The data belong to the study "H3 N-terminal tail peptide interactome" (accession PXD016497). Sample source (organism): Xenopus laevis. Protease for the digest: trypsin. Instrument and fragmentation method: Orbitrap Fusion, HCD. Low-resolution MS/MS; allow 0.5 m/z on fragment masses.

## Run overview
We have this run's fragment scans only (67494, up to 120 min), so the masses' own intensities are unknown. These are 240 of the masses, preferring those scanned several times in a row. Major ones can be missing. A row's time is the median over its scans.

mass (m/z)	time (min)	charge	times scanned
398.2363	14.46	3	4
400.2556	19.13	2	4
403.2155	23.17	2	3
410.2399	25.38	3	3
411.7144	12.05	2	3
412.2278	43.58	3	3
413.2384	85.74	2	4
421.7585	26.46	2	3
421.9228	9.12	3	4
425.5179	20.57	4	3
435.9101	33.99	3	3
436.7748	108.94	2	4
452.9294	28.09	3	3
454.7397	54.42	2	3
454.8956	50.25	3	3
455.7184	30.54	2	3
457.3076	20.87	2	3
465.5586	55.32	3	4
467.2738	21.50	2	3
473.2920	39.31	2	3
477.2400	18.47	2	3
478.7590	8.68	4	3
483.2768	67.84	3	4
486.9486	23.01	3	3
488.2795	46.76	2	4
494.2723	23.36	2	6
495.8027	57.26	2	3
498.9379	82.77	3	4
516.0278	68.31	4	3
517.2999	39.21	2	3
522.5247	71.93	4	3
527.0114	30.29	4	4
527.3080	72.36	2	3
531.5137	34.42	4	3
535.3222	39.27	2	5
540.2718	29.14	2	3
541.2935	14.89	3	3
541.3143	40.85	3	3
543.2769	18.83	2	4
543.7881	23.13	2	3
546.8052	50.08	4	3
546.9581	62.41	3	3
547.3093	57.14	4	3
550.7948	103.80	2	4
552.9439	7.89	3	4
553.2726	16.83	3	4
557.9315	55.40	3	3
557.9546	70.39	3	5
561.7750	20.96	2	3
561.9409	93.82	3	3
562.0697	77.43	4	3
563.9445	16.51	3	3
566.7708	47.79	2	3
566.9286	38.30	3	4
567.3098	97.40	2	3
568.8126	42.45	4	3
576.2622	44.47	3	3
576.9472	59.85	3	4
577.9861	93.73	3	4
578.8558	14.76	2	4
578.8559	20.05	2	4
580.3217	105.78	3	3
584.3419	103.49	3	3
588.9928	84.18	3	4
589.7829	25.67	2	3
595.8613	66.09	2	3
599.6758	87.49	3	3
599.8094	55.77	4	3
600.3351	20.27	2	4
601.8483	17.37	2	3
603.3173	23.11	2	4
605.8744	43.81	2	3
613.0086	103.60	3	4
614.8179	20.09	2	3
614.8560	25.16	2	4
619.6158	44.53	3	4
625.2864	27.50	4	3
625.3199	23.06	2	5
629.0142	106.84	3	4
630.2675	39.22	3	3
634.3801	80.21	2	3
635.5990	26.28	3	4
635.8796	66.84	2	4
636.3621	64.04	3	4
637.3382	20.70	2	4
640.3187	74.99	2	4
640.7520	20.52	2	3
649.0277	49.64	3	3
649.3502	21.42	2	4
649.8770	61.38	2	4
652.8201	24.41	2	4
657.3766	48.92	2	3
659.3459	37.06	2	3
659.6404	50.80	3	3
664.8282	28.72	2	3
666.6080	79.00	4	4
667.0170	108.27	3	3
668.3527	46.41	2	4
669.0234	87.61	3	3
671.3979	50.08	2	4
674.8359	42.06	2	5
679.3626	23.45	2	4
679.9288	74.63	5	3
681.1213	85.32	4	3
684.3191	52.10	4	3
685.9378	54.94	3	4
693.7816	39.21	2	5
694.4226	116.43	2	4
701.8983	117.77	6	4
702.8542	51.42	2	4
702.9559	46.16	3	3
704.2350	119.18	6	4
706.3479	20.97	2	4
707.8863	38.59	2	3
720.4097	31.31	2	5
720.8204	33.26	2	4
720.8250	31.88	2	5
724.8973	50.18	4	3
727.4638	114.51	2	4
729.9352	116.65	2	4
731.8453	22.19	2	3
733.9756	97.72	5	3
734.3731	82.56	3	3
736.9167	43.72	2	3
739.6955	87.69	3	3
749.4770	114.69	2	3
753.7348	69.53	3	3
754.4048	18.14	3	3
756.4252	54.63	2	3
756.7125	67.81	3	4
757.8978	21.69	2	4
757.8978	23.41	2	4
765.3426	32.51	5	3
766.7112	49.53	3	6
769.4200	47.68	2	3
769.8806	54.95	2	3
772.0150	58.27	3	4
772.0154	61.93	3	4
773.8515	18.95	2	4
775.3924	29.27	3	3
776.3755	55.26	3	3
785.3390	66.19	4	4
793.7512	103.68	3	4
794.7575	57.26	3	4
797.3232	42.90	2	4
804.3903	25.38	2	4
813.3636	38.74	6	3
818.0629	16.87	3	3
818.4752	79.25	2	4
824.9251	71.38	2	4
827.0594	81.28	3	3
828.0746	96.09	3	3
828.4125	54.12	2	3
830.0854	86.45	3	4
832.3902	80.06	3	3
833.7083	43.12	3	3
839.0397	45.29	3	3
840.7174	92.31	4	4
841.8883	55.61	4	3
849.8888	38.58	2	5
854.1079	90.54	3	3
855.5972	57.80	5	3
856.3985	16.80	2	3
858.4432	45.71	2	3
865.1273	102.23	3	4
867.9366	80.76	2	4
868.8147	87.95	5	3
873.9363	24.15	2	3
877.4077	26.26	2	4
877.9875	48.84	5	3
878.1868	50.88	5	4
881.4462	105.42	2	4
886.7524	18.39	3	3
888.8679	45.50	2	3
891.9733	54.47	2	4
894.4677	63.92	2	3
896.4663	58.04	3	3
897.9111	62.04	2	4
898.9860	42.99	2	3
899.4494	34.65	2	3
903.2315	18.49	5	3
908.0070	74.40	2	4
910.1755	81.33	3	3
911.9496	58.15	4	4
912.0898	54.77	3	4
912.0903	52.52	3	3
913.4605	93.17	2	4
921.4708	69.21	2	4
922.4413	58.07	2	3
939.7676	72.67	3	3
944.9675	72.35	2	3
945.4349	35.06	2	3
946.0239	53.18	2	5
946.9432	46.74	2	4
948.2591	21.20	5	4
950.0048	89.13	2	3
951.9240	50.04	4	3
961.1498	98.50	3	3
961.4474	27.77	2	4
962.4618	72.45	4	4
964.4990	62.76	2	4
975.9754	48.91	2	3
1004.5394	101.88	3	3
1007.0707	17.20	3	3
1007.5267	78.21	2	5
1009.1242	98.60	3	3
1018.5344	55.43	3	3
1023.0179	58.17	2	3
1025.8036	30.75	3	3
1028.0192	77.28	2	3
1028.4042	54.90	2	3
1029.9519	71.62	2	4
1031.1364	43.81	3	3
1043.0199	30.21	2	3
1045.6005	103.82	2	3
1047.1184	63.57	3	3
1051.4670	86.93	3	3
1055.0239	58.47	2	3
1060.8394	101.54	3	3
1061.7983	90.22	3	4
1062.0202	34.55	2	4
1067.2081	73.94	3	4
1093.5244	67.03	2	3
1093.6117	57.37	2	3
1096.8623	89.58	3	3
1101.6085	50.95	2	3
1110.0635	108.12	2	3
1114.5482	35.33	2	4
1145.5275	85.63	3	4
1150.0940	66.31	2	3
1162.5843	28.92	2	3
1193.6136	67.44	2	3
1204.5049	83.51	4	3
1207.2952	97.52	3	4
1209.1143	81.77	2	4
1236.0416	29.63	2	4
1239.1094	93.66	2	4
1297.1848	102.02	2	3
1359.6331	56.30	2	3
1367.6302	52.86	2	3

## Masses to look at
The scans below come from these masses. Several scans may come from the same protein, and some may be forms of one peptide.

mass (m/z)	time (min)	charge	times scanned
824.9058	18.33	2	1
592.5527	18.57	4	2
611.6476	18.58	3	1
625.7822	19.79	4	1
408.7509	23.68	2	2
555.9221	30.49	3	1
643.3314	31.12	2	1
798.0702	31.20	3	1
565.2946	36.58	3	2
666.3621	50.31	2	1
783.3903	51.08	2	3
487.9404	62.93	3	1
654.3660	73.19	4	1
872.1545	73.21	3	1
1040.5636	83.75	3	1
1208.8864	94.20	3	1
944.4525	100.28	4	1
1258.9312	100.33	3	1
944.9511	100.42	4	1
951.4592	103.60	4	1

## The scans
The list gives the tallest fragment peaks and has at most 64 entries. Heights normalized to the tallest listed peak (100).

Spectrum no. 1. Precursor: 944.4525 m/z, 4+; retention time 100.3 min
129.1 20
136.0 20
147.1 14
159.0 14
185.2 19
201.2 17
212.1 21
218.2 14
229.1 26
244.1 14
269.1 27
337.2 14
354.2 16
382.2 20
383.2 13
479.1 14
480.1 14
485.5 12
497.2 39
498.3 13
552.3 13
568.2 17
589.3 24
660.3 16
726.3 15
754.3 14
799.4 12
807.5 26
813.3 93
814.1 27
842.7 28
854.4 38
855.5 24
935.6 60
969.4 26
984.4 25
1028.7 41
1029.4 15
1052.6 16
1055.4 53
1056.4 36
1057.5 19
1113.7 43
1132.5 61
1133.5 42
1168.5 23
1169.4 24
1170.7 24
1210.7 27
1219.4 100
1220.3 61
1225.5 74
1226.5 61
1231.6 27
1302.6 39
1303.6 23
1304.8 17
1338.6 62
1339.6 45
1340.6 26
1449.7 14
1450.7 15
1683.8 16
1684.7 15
ID: VEMEDAHTAAIGLPNGLDAWSFFAVYDGHAGSQVAK (99%)
Source protein: a variant or close relative of Protein phosphatase 1A (XELAEV_18039805mg, A0A974C8C7)
Ions assigned:
129.1 y1-H2O
136.0 Y immonium
147.1 y1
159.0 W immonium
218.2 y2
229.1 b2
485.5 y10++
589.3 y6
660.3 y7
813.3 y23+++
854.4 y9
855.5 y9 iso1
935.6 y17++
969.4 y10
984.4 b9
1028.7 y19++
1055.4 b10
1056.4 b10 iso1
1113.7 y21++
1132.5 y11
1133.5 y11 iso1
1168.5 b11
1170.7 y22++
1219.4 y23++
1225.5 b12
1226.5 b12 iso1
1231.6 y12
1302.6 y13
1303.6 y13 iso1
1338.6 b13
1339.6 b13 iso1
1449.7 y14
1450.7 y14 iso1
1683.8 y16
1684.7 y16 iso1

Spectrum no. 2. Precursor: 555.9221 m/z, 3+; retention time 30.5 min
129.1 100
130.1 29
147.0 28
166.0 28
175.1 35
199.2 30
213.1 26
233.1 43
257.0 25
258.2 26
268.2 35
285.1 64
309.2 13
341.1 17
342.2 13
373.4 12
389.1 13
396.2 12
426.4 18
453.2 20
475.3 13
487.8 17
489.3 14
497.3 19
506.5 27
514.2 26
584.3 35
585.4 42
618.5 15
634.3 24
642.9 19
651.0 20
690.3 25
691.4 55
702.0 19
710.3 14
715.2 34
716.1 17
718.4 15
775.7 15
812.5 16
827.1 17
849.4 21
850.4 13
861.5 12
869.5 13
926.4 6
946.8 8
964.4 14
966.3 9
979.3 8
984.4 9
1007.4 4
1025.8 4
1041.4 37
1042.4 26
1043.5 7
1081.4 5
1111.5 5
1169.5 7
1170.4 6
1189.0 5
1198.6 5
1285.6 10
ID: FHPDKGGDEVMFMR (99%)
Source protein: Translocation protein SEC63 homolog (sec63.S, Q6GQC5)
Ions assigned:
175.1 y1
285.1 b2
453.2 y3
497.3 b4
584.3 y4
585.4 y10++
642.9 y11++
691.4 y12++
812.5 y6
966.3 y8-H2O or b9-NH3
984.4 y8
1041.4 y9
1042.4 y9 iso1
1169.5 y10
1170.4 y10 iso1

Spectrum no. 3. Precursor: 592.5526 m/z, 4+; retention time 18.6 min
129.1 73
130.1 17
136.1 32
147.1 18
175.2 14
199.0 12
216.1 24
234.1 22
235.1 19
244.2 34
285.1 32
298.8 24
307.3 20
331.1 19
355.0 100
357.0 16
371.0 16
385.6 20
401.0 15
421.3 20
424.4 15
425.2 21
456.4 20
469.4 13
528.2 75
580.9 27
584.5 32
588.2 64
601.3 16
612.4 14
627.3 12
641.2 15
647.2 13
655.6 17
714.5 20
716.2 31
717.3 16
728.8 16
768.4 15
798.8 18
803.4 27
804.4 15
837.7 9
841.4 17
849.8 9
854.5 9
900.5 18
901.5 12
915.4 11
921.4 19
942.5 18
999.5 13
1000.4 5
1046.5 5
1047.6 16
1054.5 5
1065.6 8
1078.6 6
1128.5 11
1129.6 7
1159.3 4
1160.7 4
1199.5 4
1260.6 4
ID: RKEQVEAVNNAEGIIHDTESK (99%)
Source protein: Stress-70 protein, mitochondrial (hspa9.L, Q7ZX77)
Ions assigned:
129.1 a1 or y1-H2O
147.1 y1
216.1 y2-H2O
234.1 y2
285.1 b2
385.6 b6++
421.3 b7++
528.2 b9++
584.5 b10++
588.2 precursor-H2O++++
641.2 b5
714.5 y13++
716.2 y6
717.3 y6 iso1
841.4 b7
942.5 y8
999.5 y9
1000.4 y9 iso1
1054.5 b9
1128.5 y10
1129.6 y10 iso1
1199.5 y11

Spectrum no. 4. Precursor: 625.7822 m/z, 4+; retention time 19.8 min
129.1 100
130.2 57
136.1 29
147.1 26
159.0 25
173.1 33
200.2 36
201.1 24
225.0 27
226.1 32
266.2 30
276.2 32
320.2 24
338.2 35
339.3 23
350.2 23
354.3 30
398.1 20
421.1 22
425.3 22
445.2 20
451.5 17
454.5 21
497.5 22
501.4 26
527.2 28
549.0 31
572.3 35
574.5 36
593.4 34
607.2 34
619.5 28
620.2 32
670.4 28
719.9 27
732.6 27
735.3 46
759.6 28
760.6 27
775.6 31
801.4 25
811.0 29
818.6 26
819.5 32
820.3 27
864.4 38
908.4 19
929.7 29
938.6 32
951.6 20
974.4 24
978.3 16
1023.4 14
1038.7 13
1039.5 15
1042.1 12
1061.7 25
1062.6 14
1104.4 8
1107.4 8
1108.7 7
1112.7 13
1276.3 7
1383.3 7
ID: ISHPNWESSLNKENAEYGHSNS (98%)
Source protein: Cell division cycle-associated protein 3 (cdca3, P0C2X8)
Ions assigned:
136.1 Y immonium
159.0 W immonium
173.1 a2
320.2 b3-H2O
338.2 b3
501.4 y5
735.3 b6
775.6 y14++
864.4 y8 or b7
951.6 b8
978.3 y9
1107.4 y10

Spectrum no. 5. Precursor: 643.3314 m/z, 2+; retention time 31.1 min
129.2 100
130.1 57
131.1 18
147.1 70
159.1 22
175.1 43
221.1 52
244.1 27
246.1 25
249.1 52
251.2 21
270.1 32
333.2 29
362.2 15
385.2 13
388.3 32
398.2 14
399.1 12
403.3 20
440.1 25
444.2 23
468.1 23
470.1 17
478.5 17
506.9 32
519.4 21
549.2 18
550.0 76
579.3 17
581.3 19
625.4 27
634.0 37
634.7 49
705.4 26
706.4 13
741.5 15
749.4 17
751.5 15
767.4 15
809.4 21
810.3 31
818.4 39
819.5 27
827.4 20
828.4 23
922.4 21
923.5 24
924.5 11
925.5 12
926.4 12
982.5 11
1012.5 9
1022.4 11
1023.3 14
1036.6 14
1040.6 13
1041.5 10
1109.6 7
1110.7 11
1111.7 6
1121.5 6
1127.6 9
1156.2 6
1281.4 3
ID: GTDGHLSVWSVK (99%)
Source protein: Protein phosphatase 1A (XELAEV_18039805mg, A0A974C8C7)
Ions assigned:
147.1 y1
246.1 y2 or a3
333.2 y3
440.1 a5
468.1 b5
478.5 y8++
506.9 y9++
519.4 y4
581.3 b6
634.7 precursor-H2O++
705.4 y6
706.4 y6 iso1
749.4 b8-H2O
767.4 b8
818.4 y7
1012.5 y9
1022.4 b10-H2O
1040.6 b10
1041.5 b10 iso1
1109.6 y10-H2O
1121.5 b11-H2O
1127.6 y10

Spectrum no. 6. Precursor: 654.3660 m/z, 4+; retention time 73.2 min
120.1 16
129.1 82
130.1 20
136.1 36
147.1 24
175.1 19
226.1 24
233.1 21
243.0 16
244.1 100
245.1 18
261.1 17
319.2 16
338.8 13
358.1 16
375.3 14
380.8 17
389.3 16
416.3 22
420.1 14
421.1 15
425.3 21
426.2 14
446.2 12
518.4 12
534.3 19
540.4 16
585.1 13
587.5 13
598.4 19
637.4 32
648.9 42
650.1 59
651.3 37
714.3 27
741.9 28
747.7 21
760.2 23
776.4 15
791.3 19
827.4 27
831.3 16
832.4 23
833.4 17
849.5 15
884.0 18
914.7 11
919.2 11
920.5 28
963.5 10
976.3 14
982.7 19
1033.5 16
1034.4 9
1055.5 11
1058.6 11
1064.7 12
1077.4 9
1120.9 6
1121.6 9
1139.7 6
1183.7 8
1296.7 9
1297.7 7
ID: QATHLINALIKDPDKEIDELIPK (90%)
Source protein: Ankyrin repeat domain-containing protein 17 (LOC108711102, A0A1L8HVD9)
Ions assigned:
129.1 y1-H2O
147.1 y1
226.1 y2-H2O
244.1 y2
420.1 b4-H2O
421.1 b4-NH3
425.3 b8++
534.3 b5-NH3
648.9 y11++
650.1 precursor-H2O++++
714.3 y6
791.3 b21+++
827.4 y7
831.3 b8-H2O
832.4 b8-NH3
849.5 b8
884.0 y15++
919.2 y16++
976.3 y17++
1058.6 b10-NH3
1296.7 y11
1297.7 y11 iso1

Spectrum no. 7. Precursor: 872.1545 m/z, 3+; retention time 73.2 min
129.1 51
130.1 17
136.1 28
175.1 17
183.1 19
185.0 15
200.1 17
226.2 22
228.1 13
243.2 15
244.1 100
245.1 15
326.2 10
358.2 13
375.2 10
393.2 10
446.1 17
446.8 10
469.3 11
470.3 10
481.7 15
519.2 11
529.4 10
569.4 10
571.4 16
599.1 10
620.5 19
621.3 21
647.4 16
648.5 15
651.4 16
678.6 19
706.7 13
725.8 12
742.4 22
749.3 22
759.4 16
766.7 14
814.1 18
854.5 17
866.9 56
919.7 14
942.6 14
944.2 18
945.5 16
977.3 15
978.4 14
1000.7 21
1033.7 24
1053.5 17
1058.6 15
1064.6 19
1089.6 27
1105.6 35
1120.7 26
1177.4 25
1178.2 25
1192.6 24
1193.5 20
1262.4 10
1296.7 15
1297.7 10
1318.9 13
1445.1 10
ID: QATHLINALIKDPDKEIDELIPK (90%)
Source protein: Ankyrin repeat domain-containing protein 17 (LOC108711102, A0A1L8HVD9)
Ions assigned:
129.1 y1-H2O
183.1 b2-NH3
200.1 b2
226.2 y2-H2O
244.1 y2
481.7 b9++
647.4 b6-NH3
706.7 y12++
945.5 b9-NH3
1058.6 b10-NH3
1089.6 y19++
1120.7 b20-H2O++
1177.4 b21-H2O++
1296.7 y11
1297.7 y11 iso1
1318.9 b12

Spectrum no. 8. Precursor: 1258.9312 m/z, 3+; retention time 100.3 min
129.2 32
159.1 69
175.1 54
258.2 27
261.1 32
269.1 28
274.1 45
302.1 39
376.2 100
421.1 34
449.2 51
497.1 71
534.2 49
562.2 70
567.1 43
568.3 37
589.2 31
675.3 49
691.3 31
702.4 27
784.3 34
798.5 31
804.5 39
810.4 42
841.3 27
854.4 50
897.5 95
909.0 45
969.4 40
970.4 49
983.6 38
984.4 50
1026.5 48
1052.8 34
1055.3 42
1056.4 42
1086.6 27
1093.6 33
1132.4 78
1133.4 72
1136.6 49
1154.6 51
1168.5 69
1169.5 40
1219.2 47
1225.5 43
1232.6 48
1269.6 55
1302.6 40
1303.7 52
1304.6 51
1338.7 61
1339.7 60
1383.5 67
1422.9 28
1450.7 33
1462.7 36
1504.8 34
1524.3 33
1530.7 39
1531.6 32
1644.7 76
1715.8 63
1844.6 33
The same neutral mass as scan 1, in a different charge state and at about the same time. The peaks in common include scan 1's b12, b13, y6, y9, y10, y11, y13 and y23++.
ID: VEMEDAHTAAIGLPNGLDAWSFFAVYDGHAGSQVAK (90%)
Source protein: a variant or close relative of Protein phosphatase 1A (XELAEV_18039805mg, A0A974C8C7)
Ions assigned:
159.1 W immonium
589.2 y6
675.3 b6
854.4 y9
969.4 y10
984.4 b9
1055.3 b10
1132.4 y11
1168.5 b11
1169.5 b11 iso1
1219.2 y23++
1225.5 b12
1302.6 y13
1338.7 b13
1339.7 b13 iso1
1422.9 y28-H2O++

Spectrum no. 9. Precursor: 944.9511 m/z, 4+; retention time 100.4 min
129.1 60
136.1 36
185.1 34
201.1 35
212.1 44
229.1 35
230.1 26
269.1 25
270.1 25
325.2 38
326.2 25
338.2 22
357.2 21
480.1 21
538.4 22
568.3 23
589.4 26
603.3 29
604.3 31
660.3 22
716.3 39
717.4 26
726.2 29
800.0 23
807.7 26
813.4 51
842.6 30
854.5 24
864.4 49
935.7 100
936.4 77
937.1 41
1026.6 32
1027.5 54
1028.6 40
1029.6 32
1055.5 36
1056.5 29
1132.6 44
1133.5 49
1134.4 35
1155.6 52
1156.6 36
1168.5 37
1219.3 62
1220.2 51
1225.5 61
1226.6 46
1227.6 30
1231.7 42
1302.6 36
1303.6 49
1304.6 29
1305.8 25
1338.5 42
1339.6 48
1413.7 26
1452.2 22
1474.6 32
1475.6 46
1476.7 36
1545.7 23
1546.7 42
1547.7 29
ID: VEMEDAHTAAIGLPN[Deamidated]GLDAWSFFAVYDGHAGSQVAK isolated at M+1 (80%) / VEMEDAHTAAIGLPNGLDAWSFFAVYDGHAGSQVAK isolated at M+2 (10%)
The 1 Da shift has two readings: isotope or deamidation.
Source protein: a variant or close relative of Protein phosphatase 1A (XELAEV_18039805mg, A0A974C8C7)
Ions assigned for the first candidate:
129.1 y1-H2O
136.1 Y immonium
201.1 a2
229.1 b2
338.2 b6++
589.4 y6
604.3 b5
660.3 y7
813.4 y23+++
842.6 y16++
854.5 y9
1055.5 b10
1056.5 b10 iso1
1132.6 y11
1168.5 b11
1219.3 y23++
1225.5 b12
1226.6 b12 iso1
1231.7 y12
1302.6 y13
1338.5 b13

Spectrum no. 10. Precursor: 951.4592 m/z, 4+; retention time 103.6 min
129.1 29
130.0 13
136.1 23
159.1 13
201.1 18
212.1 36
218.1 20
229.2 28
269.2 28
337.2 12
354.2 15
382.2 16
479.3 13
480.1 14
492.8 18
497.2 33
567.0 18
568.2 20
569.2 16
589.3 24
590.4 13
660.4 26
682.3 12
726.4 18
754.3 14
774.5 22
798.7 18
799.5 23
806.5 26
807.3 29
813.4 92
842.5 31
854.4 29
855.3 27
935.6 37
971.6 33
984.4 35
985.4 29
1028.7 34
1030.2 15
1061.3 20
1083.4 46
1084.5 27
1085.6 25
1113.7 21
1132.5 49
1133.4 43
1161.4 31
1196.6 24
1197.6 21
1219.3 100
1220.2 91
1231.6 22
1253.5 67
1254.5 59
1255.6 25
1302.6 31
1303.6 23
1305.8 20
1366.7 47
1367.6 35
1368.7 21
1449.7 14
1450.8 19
ID: VEMEDAHTAVIGLPNGLDAWSFFAVYDGHAGSQVAK (99%)
Source protein: Protein phosphatase 1A (XELAEV_18039805mg, A0A974C8C7)
Ions assigned:
129.1 y1-H2O
136.1 Y immonium
159.1 W immonium
201.1 a2 or y2-NH3
218.1 y2
229.2 b2
492.8 b9++
567.0 y11++
589.3 y6
660.4 y7
813.4 y23+++
842.5 y16++
854.4 y9
935.6 y17++
984.4 b9
1028.7 y19++
1083.4 b10
1084.5 b10 iso1
1113.7 y21++
1132.5 y11
1133.4 y11 iso1
1196.6 b11
1197.6 b11 iso1
1219.3 y23++
1231.6 y12
1253.5 b12
1254.5 b12 iso1
1302.6 y13
1303.6 y13 iso1
1366.7 b13
1367.6 b13 iso1
1449.7 y14

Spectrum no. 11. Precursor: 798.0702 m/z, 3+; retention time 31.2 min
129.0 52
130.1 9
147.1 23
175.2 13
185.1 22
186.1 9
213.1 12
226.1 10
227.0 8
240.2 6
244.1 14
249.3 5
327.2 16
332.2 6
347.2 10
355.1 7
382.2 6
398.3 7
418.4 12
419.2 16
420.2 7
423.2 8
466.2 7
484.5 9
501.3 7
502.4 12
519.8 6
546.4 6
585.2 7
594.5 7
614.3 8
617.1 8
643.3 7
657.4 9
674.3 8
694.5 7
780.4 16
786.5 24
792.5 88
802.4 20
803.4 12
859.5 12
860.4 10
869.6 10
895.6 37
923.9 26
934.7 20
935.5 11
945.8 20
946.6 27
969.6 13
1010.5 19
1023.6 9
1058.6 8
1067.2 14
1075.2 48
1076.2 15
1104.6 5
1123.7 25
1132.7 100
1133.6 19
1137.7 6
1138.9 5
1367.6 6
ID: KDEETGESIRNASSTLQQASLK (99%)
Source protein: Stress-70 protein, mitochondrial (hspa9.L, Q7ZX77)
Ions assigned:
129.0 y1-H2O
147.1 y1
226.1 b2-H2O
244.1 b2
347.2 y3
355.1 b3-H2O
418.4 y4
502.4 b4 or b14+++
546.4 y5
585.2 b5-H2O
643.3 b6-NH3
674.3 y6
802.4 y15++
895.6 y17++
923.9 b17++
945.8 y18++
1010.5 y19++
1023.6 b19++
1067.2 b20++
1075.2 y20++
1123.7 b21++ or y21-H2O++
1132.7 y21++

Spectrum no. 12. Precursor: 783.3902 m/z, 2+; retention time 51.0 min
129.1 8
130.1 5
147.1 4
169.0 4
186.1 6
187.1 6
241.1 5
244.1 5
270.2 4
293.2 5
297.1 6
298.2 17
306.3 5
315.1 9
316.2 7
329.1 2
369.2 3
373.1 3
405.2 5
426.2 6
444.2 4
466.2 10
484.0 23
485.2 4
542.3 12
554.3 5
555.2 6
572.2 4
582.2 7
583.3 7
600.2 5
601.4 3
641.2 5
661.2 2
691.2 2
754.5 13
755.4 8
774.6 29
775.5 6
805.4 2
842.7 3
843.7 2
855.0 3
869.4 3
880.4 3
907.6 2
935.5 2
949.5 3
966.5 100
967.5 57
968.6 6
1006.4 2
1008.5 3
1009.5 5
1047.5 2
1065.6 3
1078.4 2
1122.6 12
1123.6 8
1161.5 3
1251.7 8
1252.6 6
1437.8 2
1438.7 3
ID: QGEEGVPDLVHVMR (99%)
Source protein: Protein phosphatase 1A (XELAEV_18039805mg, A0A974C8C7)
Ions assigned:
169.0 b2-NH3
186.1 b2
297.1 b3-H2O
298.2 b3-NH3
306.3 y2
315.1 b3
405.2 y3
426.2 b4-H2O
444.2 b4
484.0 y8++
542.3 y4
572.2 a6
582.2 b6-H2O
583.3 b6-NH3
600.2 b6
754.5 y6
755.4 y6 iso1
774.6 precursor-H2O++
869.4 y7
949.5 y8-NH3
966.5 y8
967.5 y8 iso1
1006.4 b10-H2O
1047.5 y9-H2O
1065.6 y9
1122.6 y10
1123.6 y10 iso1
1161.5 b11
1251.7 y11
1252.6 y11 iso1
1437.8 y13

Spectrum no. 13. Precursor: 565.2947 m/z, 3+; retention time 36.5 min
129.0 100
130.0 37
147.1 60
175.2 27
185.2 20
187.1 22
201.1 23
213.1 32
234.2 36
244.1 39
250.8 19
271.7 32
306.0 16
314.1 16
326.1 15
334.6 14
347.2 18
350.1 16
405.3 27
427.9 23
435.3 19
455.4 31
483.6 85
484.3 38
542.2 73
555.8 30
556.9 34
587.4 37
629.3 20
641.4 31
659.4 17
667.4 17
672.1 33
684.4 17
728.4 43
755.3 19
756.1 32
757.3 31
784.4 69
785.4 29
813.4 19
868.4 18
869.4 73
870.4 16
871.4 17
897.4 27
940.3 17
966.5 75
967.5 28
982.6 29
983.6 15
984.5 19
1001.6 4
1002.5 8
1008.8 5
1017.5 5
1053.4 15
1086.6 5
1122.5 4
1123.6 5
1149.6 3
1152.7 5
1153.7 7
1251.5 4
Compared with scan 12, this peptide measures about 128.10 Da heavier. Recurring here: that scan's y2, y3, y4, y7, y8, y8++, y10 and y11. Moved by the same mass: scan 12's b2 to 314.1 (b3 here), b6 to 728.4 (b7 here).
ID: KQGEEGVPDLVHVMR (99%)
Source protein: Protein phosphatase 1A (XELAEV_18039805mg, A0A974C8C7)
Ions assigned:
129.0 b2++
175.2 y1
271.7 y4++
306.0 y2
314.1 b3
405.3 y3
435.3 y7++
483.6 y8++
542.2 y4
629.3 b6
641.4 y5
728.4 b7
869.4 y7
870.4 y7 iso1
940.3 b9
966.5 y8
967.5 y8 iso1
1053.4 b10
1122.5 y10
1152.7 b11
1251.5 y11

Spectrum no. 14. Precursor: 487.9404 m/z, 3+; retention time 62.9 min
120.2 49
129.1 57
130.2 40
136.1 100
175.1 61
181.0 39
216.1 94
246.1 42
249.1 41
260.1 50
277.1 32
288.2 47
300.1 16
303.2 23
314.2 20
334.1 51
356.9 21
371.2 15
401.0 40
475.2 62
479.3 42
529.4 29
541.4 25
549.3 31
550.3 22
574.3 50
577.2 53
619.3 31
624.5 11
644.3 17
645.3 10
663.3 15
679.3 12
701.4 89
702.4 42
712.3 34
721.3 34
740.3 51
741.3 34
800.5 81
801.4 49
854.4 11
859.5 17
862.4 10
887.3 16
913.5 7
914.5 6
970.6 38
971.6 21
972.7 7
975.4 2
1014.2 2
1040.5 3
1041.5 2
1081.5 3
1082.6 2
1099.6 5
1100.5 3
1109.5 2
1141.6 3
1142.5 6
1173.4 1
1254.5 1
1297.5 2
ID: SQFEGIVGDLIKR (99%)
Source protein: Stress-70 protein, mitochondrial (hspa9.L, Q7ZX77)
Ions assigned:
120.2 F immonium
175.1 y1
216.1 b2
303.2 y2
401.0 y7++
529.4 y4
541.4 y10-H2O++
549.3 b5
644.3 y5
679.3 y12-NH3++ or y12-H2O++
701.4 y6
702.4 y6 iso1
800.5 y7
801.4 y7 iso1
913.5 y8
970.6 y9
971.6 y9 iso1
1081.5 y10-H2O
1082.6 y10-H2O iso1
1099.6 y10
1100.5 y10 iso1
1141.6 b11-H2O
1142.5 b11-NH3

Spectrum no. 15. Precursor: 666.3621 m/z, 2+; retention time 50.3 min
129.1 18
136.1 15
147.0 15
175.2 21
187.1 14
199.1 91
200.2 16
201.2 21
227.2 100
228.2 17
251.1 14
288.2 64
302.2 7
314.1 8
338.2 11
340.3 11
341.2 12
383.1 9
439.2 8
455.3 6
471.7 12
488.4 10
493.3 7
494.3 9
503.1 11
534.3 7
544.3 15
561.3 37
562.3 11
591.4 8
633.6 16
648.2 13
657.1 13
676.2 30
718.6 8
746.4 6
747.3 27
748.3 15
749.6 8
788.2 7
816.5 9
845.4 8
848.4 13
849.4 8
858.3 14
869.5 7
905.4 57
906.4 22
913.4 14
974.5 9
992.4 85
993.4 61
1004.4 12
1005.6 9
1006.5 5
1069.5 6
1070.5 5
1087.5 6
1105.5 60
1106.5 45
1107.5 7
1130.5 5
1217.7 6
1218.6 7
ID: LLLSGTADGTDLR (99%)
Source protein: Ankyrin repeat domain-containing protein 17 (LOC108711102, A0A1L8HVD9)
Ions assigned:
175.2 y1
199.1 a2
227.2 b2
288.2 y2
340.3 b3
544.3 y5-NH3 or y11-H2O++
561.3 y5
562.3 y5 iso1
657.1 precursor-H2O++
676.2 y6
747.3 y7
748.3 y7 iso1
848.4 y8
849.4 y8 iso1
905.4 y9
906.4 y9 iso1
974.5 y10-H2O
992.4 y10
993.4 y10 iso1
1087.5 y11-H2O
1105.5 y11
1106.5 y11 iso1
1218.6 y12

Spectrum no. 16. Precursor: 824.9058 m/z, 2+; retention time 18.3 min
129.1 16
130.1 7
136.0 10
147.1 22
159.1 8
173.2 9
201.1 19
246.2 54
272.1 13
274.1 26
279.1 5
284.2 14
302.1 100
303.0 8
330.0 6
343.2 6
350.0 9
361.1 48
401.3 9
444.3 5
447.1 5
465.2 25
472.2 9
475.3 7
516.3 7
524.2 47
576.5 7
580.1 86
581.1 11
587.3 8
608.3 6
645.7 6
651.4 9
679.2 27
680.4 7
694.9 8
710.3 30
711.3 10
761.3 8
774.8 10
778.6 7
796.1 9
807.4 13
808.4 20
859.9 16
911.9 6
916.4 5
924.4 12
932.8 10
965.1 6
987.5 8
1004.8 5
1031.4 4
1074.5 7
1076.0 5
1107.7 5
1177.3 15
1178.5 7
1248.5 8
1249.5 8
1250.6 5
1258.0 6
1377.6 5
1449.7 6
ID: SLAEACSEGDVNAVRK (99%)
Source protein: Ankyrin repeat domain-containing protein 17 (LOC108711102, A0A1L8HVD9)
Ions assigned:
129.1 y1-H2O
147.1 y1
173.2 a2
201.1 b2
272.1 b3
401.3 b4
444.3 a5
472.2 b5
580.1 y11-H2O++
587.3 y5
987.5 y9
1074.5 y10
1177.3 y11
1248.5 y12
1377.6 y13

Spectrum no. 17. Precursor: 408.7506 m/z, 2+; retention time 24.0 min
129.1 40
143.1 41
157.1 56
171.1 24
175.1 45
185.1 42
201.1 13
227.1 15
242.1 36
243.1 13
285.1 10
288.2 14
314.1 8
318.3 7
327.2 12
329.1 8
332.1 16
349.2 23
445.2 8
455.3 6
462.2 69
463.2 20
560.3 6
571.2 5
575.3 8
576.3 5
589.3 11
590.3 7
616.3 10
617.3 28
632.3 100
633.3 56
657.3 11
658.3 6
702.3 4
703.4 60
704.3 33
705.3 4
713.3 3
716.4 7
ID: LAGIISSR (99%)
Source protein: Inosine-5'-monophosphate dehydrogenase (impdh2.S, A0A8J1MZF9)
Ions assigned:
157.1 a2 or y1-H2O
175.1 y1
185.1 b2
242.1 b3
288.2 y5++
332.1 y3-NH3
349.2 y3
445.2 y4-NH3
462.2 y4
463.2 y4 iso1
575.3 y5
632.3 y6
703.4 y7
704.3 y7 iso1

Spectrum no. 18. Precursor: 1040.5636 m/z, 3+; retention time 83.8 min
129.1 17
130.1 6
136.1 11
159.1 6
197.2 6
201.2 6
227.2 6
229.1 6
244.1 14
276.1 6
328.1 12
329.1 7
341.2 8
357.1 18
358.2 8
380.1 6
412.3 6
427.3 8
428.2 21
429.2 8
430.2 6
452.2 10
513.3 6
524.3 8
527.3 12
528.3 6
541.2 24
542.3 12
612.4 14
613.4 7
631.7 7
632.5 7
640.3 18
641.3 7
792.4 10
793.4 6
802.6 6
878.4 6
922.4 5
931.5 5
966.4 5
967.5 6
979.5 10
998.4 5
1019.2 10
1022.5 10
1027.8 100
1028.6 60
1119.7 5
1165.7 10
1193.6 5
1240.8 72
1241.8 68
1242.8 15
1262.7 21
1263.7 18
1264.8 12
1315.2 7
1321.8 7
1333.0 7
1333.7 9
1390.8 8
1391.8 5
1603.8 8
ID: VPMQALPMVVPPQEPDKPPANVATNLPIR (90%)
Source protein: a variant or close relative of Ankyrin repeat domain-containing protein 17 (LOC108711102, A0A1L8HVD9)
Ions assigned:
197.2 b2
328.1 b3
357.1 y6++
428.2 a4
527.3 b5
612.4 y5
613.4 y5 iso1
640.3 b6
641.3 b6 iso1
931.5 y26+++
967.5 b9
1027.8 y19++
1165.7 y11
1240.8 y23++
1262.7 y12
1263.7 y12 iso1
1333.0 y25++
1390.8 y13
1391.8 y13 iso1

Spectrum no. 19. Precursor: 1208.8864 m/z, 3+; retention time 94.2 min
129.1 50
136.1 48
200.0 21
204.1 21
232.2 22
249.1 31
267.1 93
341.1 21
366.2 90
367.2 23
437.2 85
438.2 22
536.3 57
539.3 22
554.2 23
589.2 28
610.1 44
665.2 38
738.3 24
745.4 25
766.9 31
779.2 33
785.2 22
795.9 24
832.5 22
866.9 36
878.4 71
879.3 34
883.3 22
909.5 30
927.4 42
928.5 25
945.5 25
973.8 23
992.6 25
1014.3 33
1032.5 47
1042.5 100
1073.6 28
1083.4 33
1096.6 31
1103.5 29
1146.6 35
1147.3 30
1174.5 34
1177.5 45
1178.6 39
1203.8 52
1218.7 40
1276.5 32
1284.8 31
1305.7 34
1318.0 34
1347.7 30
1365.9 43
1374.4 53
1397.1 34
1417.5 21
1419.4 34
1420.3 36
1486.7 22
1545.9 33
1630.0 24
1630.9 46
ID: no peptide assigned

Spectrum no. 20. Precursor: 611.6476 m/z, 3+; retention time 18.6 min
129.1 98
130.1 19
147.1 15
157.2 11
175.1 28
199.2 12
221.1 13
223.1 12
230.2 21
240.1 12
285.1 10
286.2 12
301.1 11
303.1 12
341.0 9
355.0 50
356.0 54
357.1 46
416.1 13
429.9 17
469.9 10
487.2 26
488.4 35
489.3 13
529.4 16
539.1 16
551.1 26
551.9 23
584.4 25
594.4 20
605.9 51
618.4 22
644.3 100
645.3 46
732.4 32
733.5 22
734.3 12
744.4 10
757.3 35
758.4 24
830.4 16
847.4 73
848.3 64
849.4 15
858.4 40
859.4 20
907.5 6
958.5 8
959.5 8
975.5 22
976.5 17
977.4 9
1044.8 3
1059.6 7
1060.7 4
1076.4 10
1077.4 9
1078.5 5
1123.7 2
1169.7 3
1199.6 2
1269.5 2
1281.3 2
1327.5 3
ID: RESGVDLTKDNMALQR (99%)
Source protein: Stress-70 protein, mitochondrial (hspa9.L, Q7ZX77)
Ions assigned:
129.1 a1
175.1 y1
285.1 y2-H2O
286.2 b2
303.1 y2
429.9 b8++
487.2 y4
488.4 y8++
529.4 b5
539.1 y9++
551.1 b10++
605.9 precursor-H2O+++
618.4 y5
644.3 b6
645.3 b6 iso1
732.4 y6
757.3 b7
847.4 y7
858.4 b8
859.4 b8 iso1
975.5 y8
976.5 y8 iso1
1059.6 y9-NH3
1060.7 y9-NH3 iso1
1076.4 y9
1077.4 y9 iso1

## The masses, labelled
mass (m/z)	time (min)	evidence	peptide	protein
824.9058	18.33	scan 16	SLAEACSEGDVNAVRK	Ankyrin repeat domain-containing protein 17 (A0A1L8HVD9)
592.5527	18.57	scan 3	RKEQVEAVNNAEGIIHDTESK	hspa9.L
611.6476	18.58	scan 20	RESGVDLTKDNMALQR	hspa9.L
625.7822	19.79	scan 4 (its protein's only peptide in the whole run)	ISHPNWESSLNKENAEYGHSNS	cdca3 (rests on one peptide)
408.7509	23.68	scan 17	LAGIISSR	impdh2.S
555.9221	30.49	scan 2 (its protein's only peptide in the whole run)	FHPDKGGDEVMFMR	sec63.S (rests on one peptide)
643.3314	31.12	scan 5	GTDGHLSVWSVK	Protein phosphatase 1A (A0A974C8C7)
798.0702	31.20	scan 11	KDEETGESIRNASSTLQQASLK	hspa9.L
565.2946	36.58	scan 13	KQGEEGVPDLVHVMR	Protein phosphatase 1A (A0A974C8C7)
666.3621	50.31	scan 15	LLLSGTADGTDLR	Ankyrin repeat domain-containing protein 17 (A0A1L8HVD9)
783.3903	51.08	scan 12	QGEEGVPDLVHVMR	Protein phosphatase 1A (A0A974C8C7)
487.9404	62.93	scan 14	SQFEGIVGDLIKR	hspa9.L
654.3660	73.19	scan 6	QATHLINALIKDPDKEIDELIPK	Ankyrin repeat domain-containing protein 17 (A0A1L8HVD9)
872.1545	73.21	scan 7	QATHLINALIKDPDKEIDELIPK	Ankyrin repeat domain-containing protein 17 (A0A1L8HVD9)
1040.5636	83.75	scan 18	VPMQALPMVVPPQEPDKPPANVATNLPIR	a variant or close relative of Ankyrin repeat domain-containing protein 17 (A0A1L8HVD9)
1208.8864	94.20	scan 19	unlabelled	-
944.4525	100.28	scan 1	VEMEDAHTAAIGLPNGLDAWSFFAVYDGHAGSQVAK	a variant or close relative of Protein phosphatase 1A (A0A974C8C7)
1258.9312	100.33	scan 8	VEMEDAHTAAIGLPNGLDAWSFFAVYDGHAGSQVAK	a variant or close relative of Protein phosphatase 1A (A0A974C8C7)
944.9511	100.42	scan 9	VEMEDAHTAAIGLPN[Deamidated]GLDAWSFFAVYDGHAGSQVAK isolated at M+1 (uncertain)	a variant or close relative of Protein phosphatase 1A (A0A974C8C7)
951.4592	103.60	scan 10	VEMEDAHTAVIGLPNGLDAWSFFAVYDGHAGSQVAK	Protein phosphatase 1A (A0A974C8C7)

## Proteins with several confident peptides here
- Scans 1, 5, 8, 9, 10, 12 and 13: 5 peptides of Protein phosphatase 1A (XELAEV_18039805mg, A0A974C8C7) or of its close relatives.
- Scans 3, 11, 14 and 20: 4 peptides of Stress-70 protein, mitochondrial (hspa9.L, Q7ZX77). These scans cover residues 286-301, 343-355, 569-589 and 619-640 of its 670 residues.
- Scans 6, 7, 15, 16 and 18: 4 peptides of Ankyrin repeat domain-containing protein 17 (LOC108711102, A0A1L8HVD9) or of its close relatives.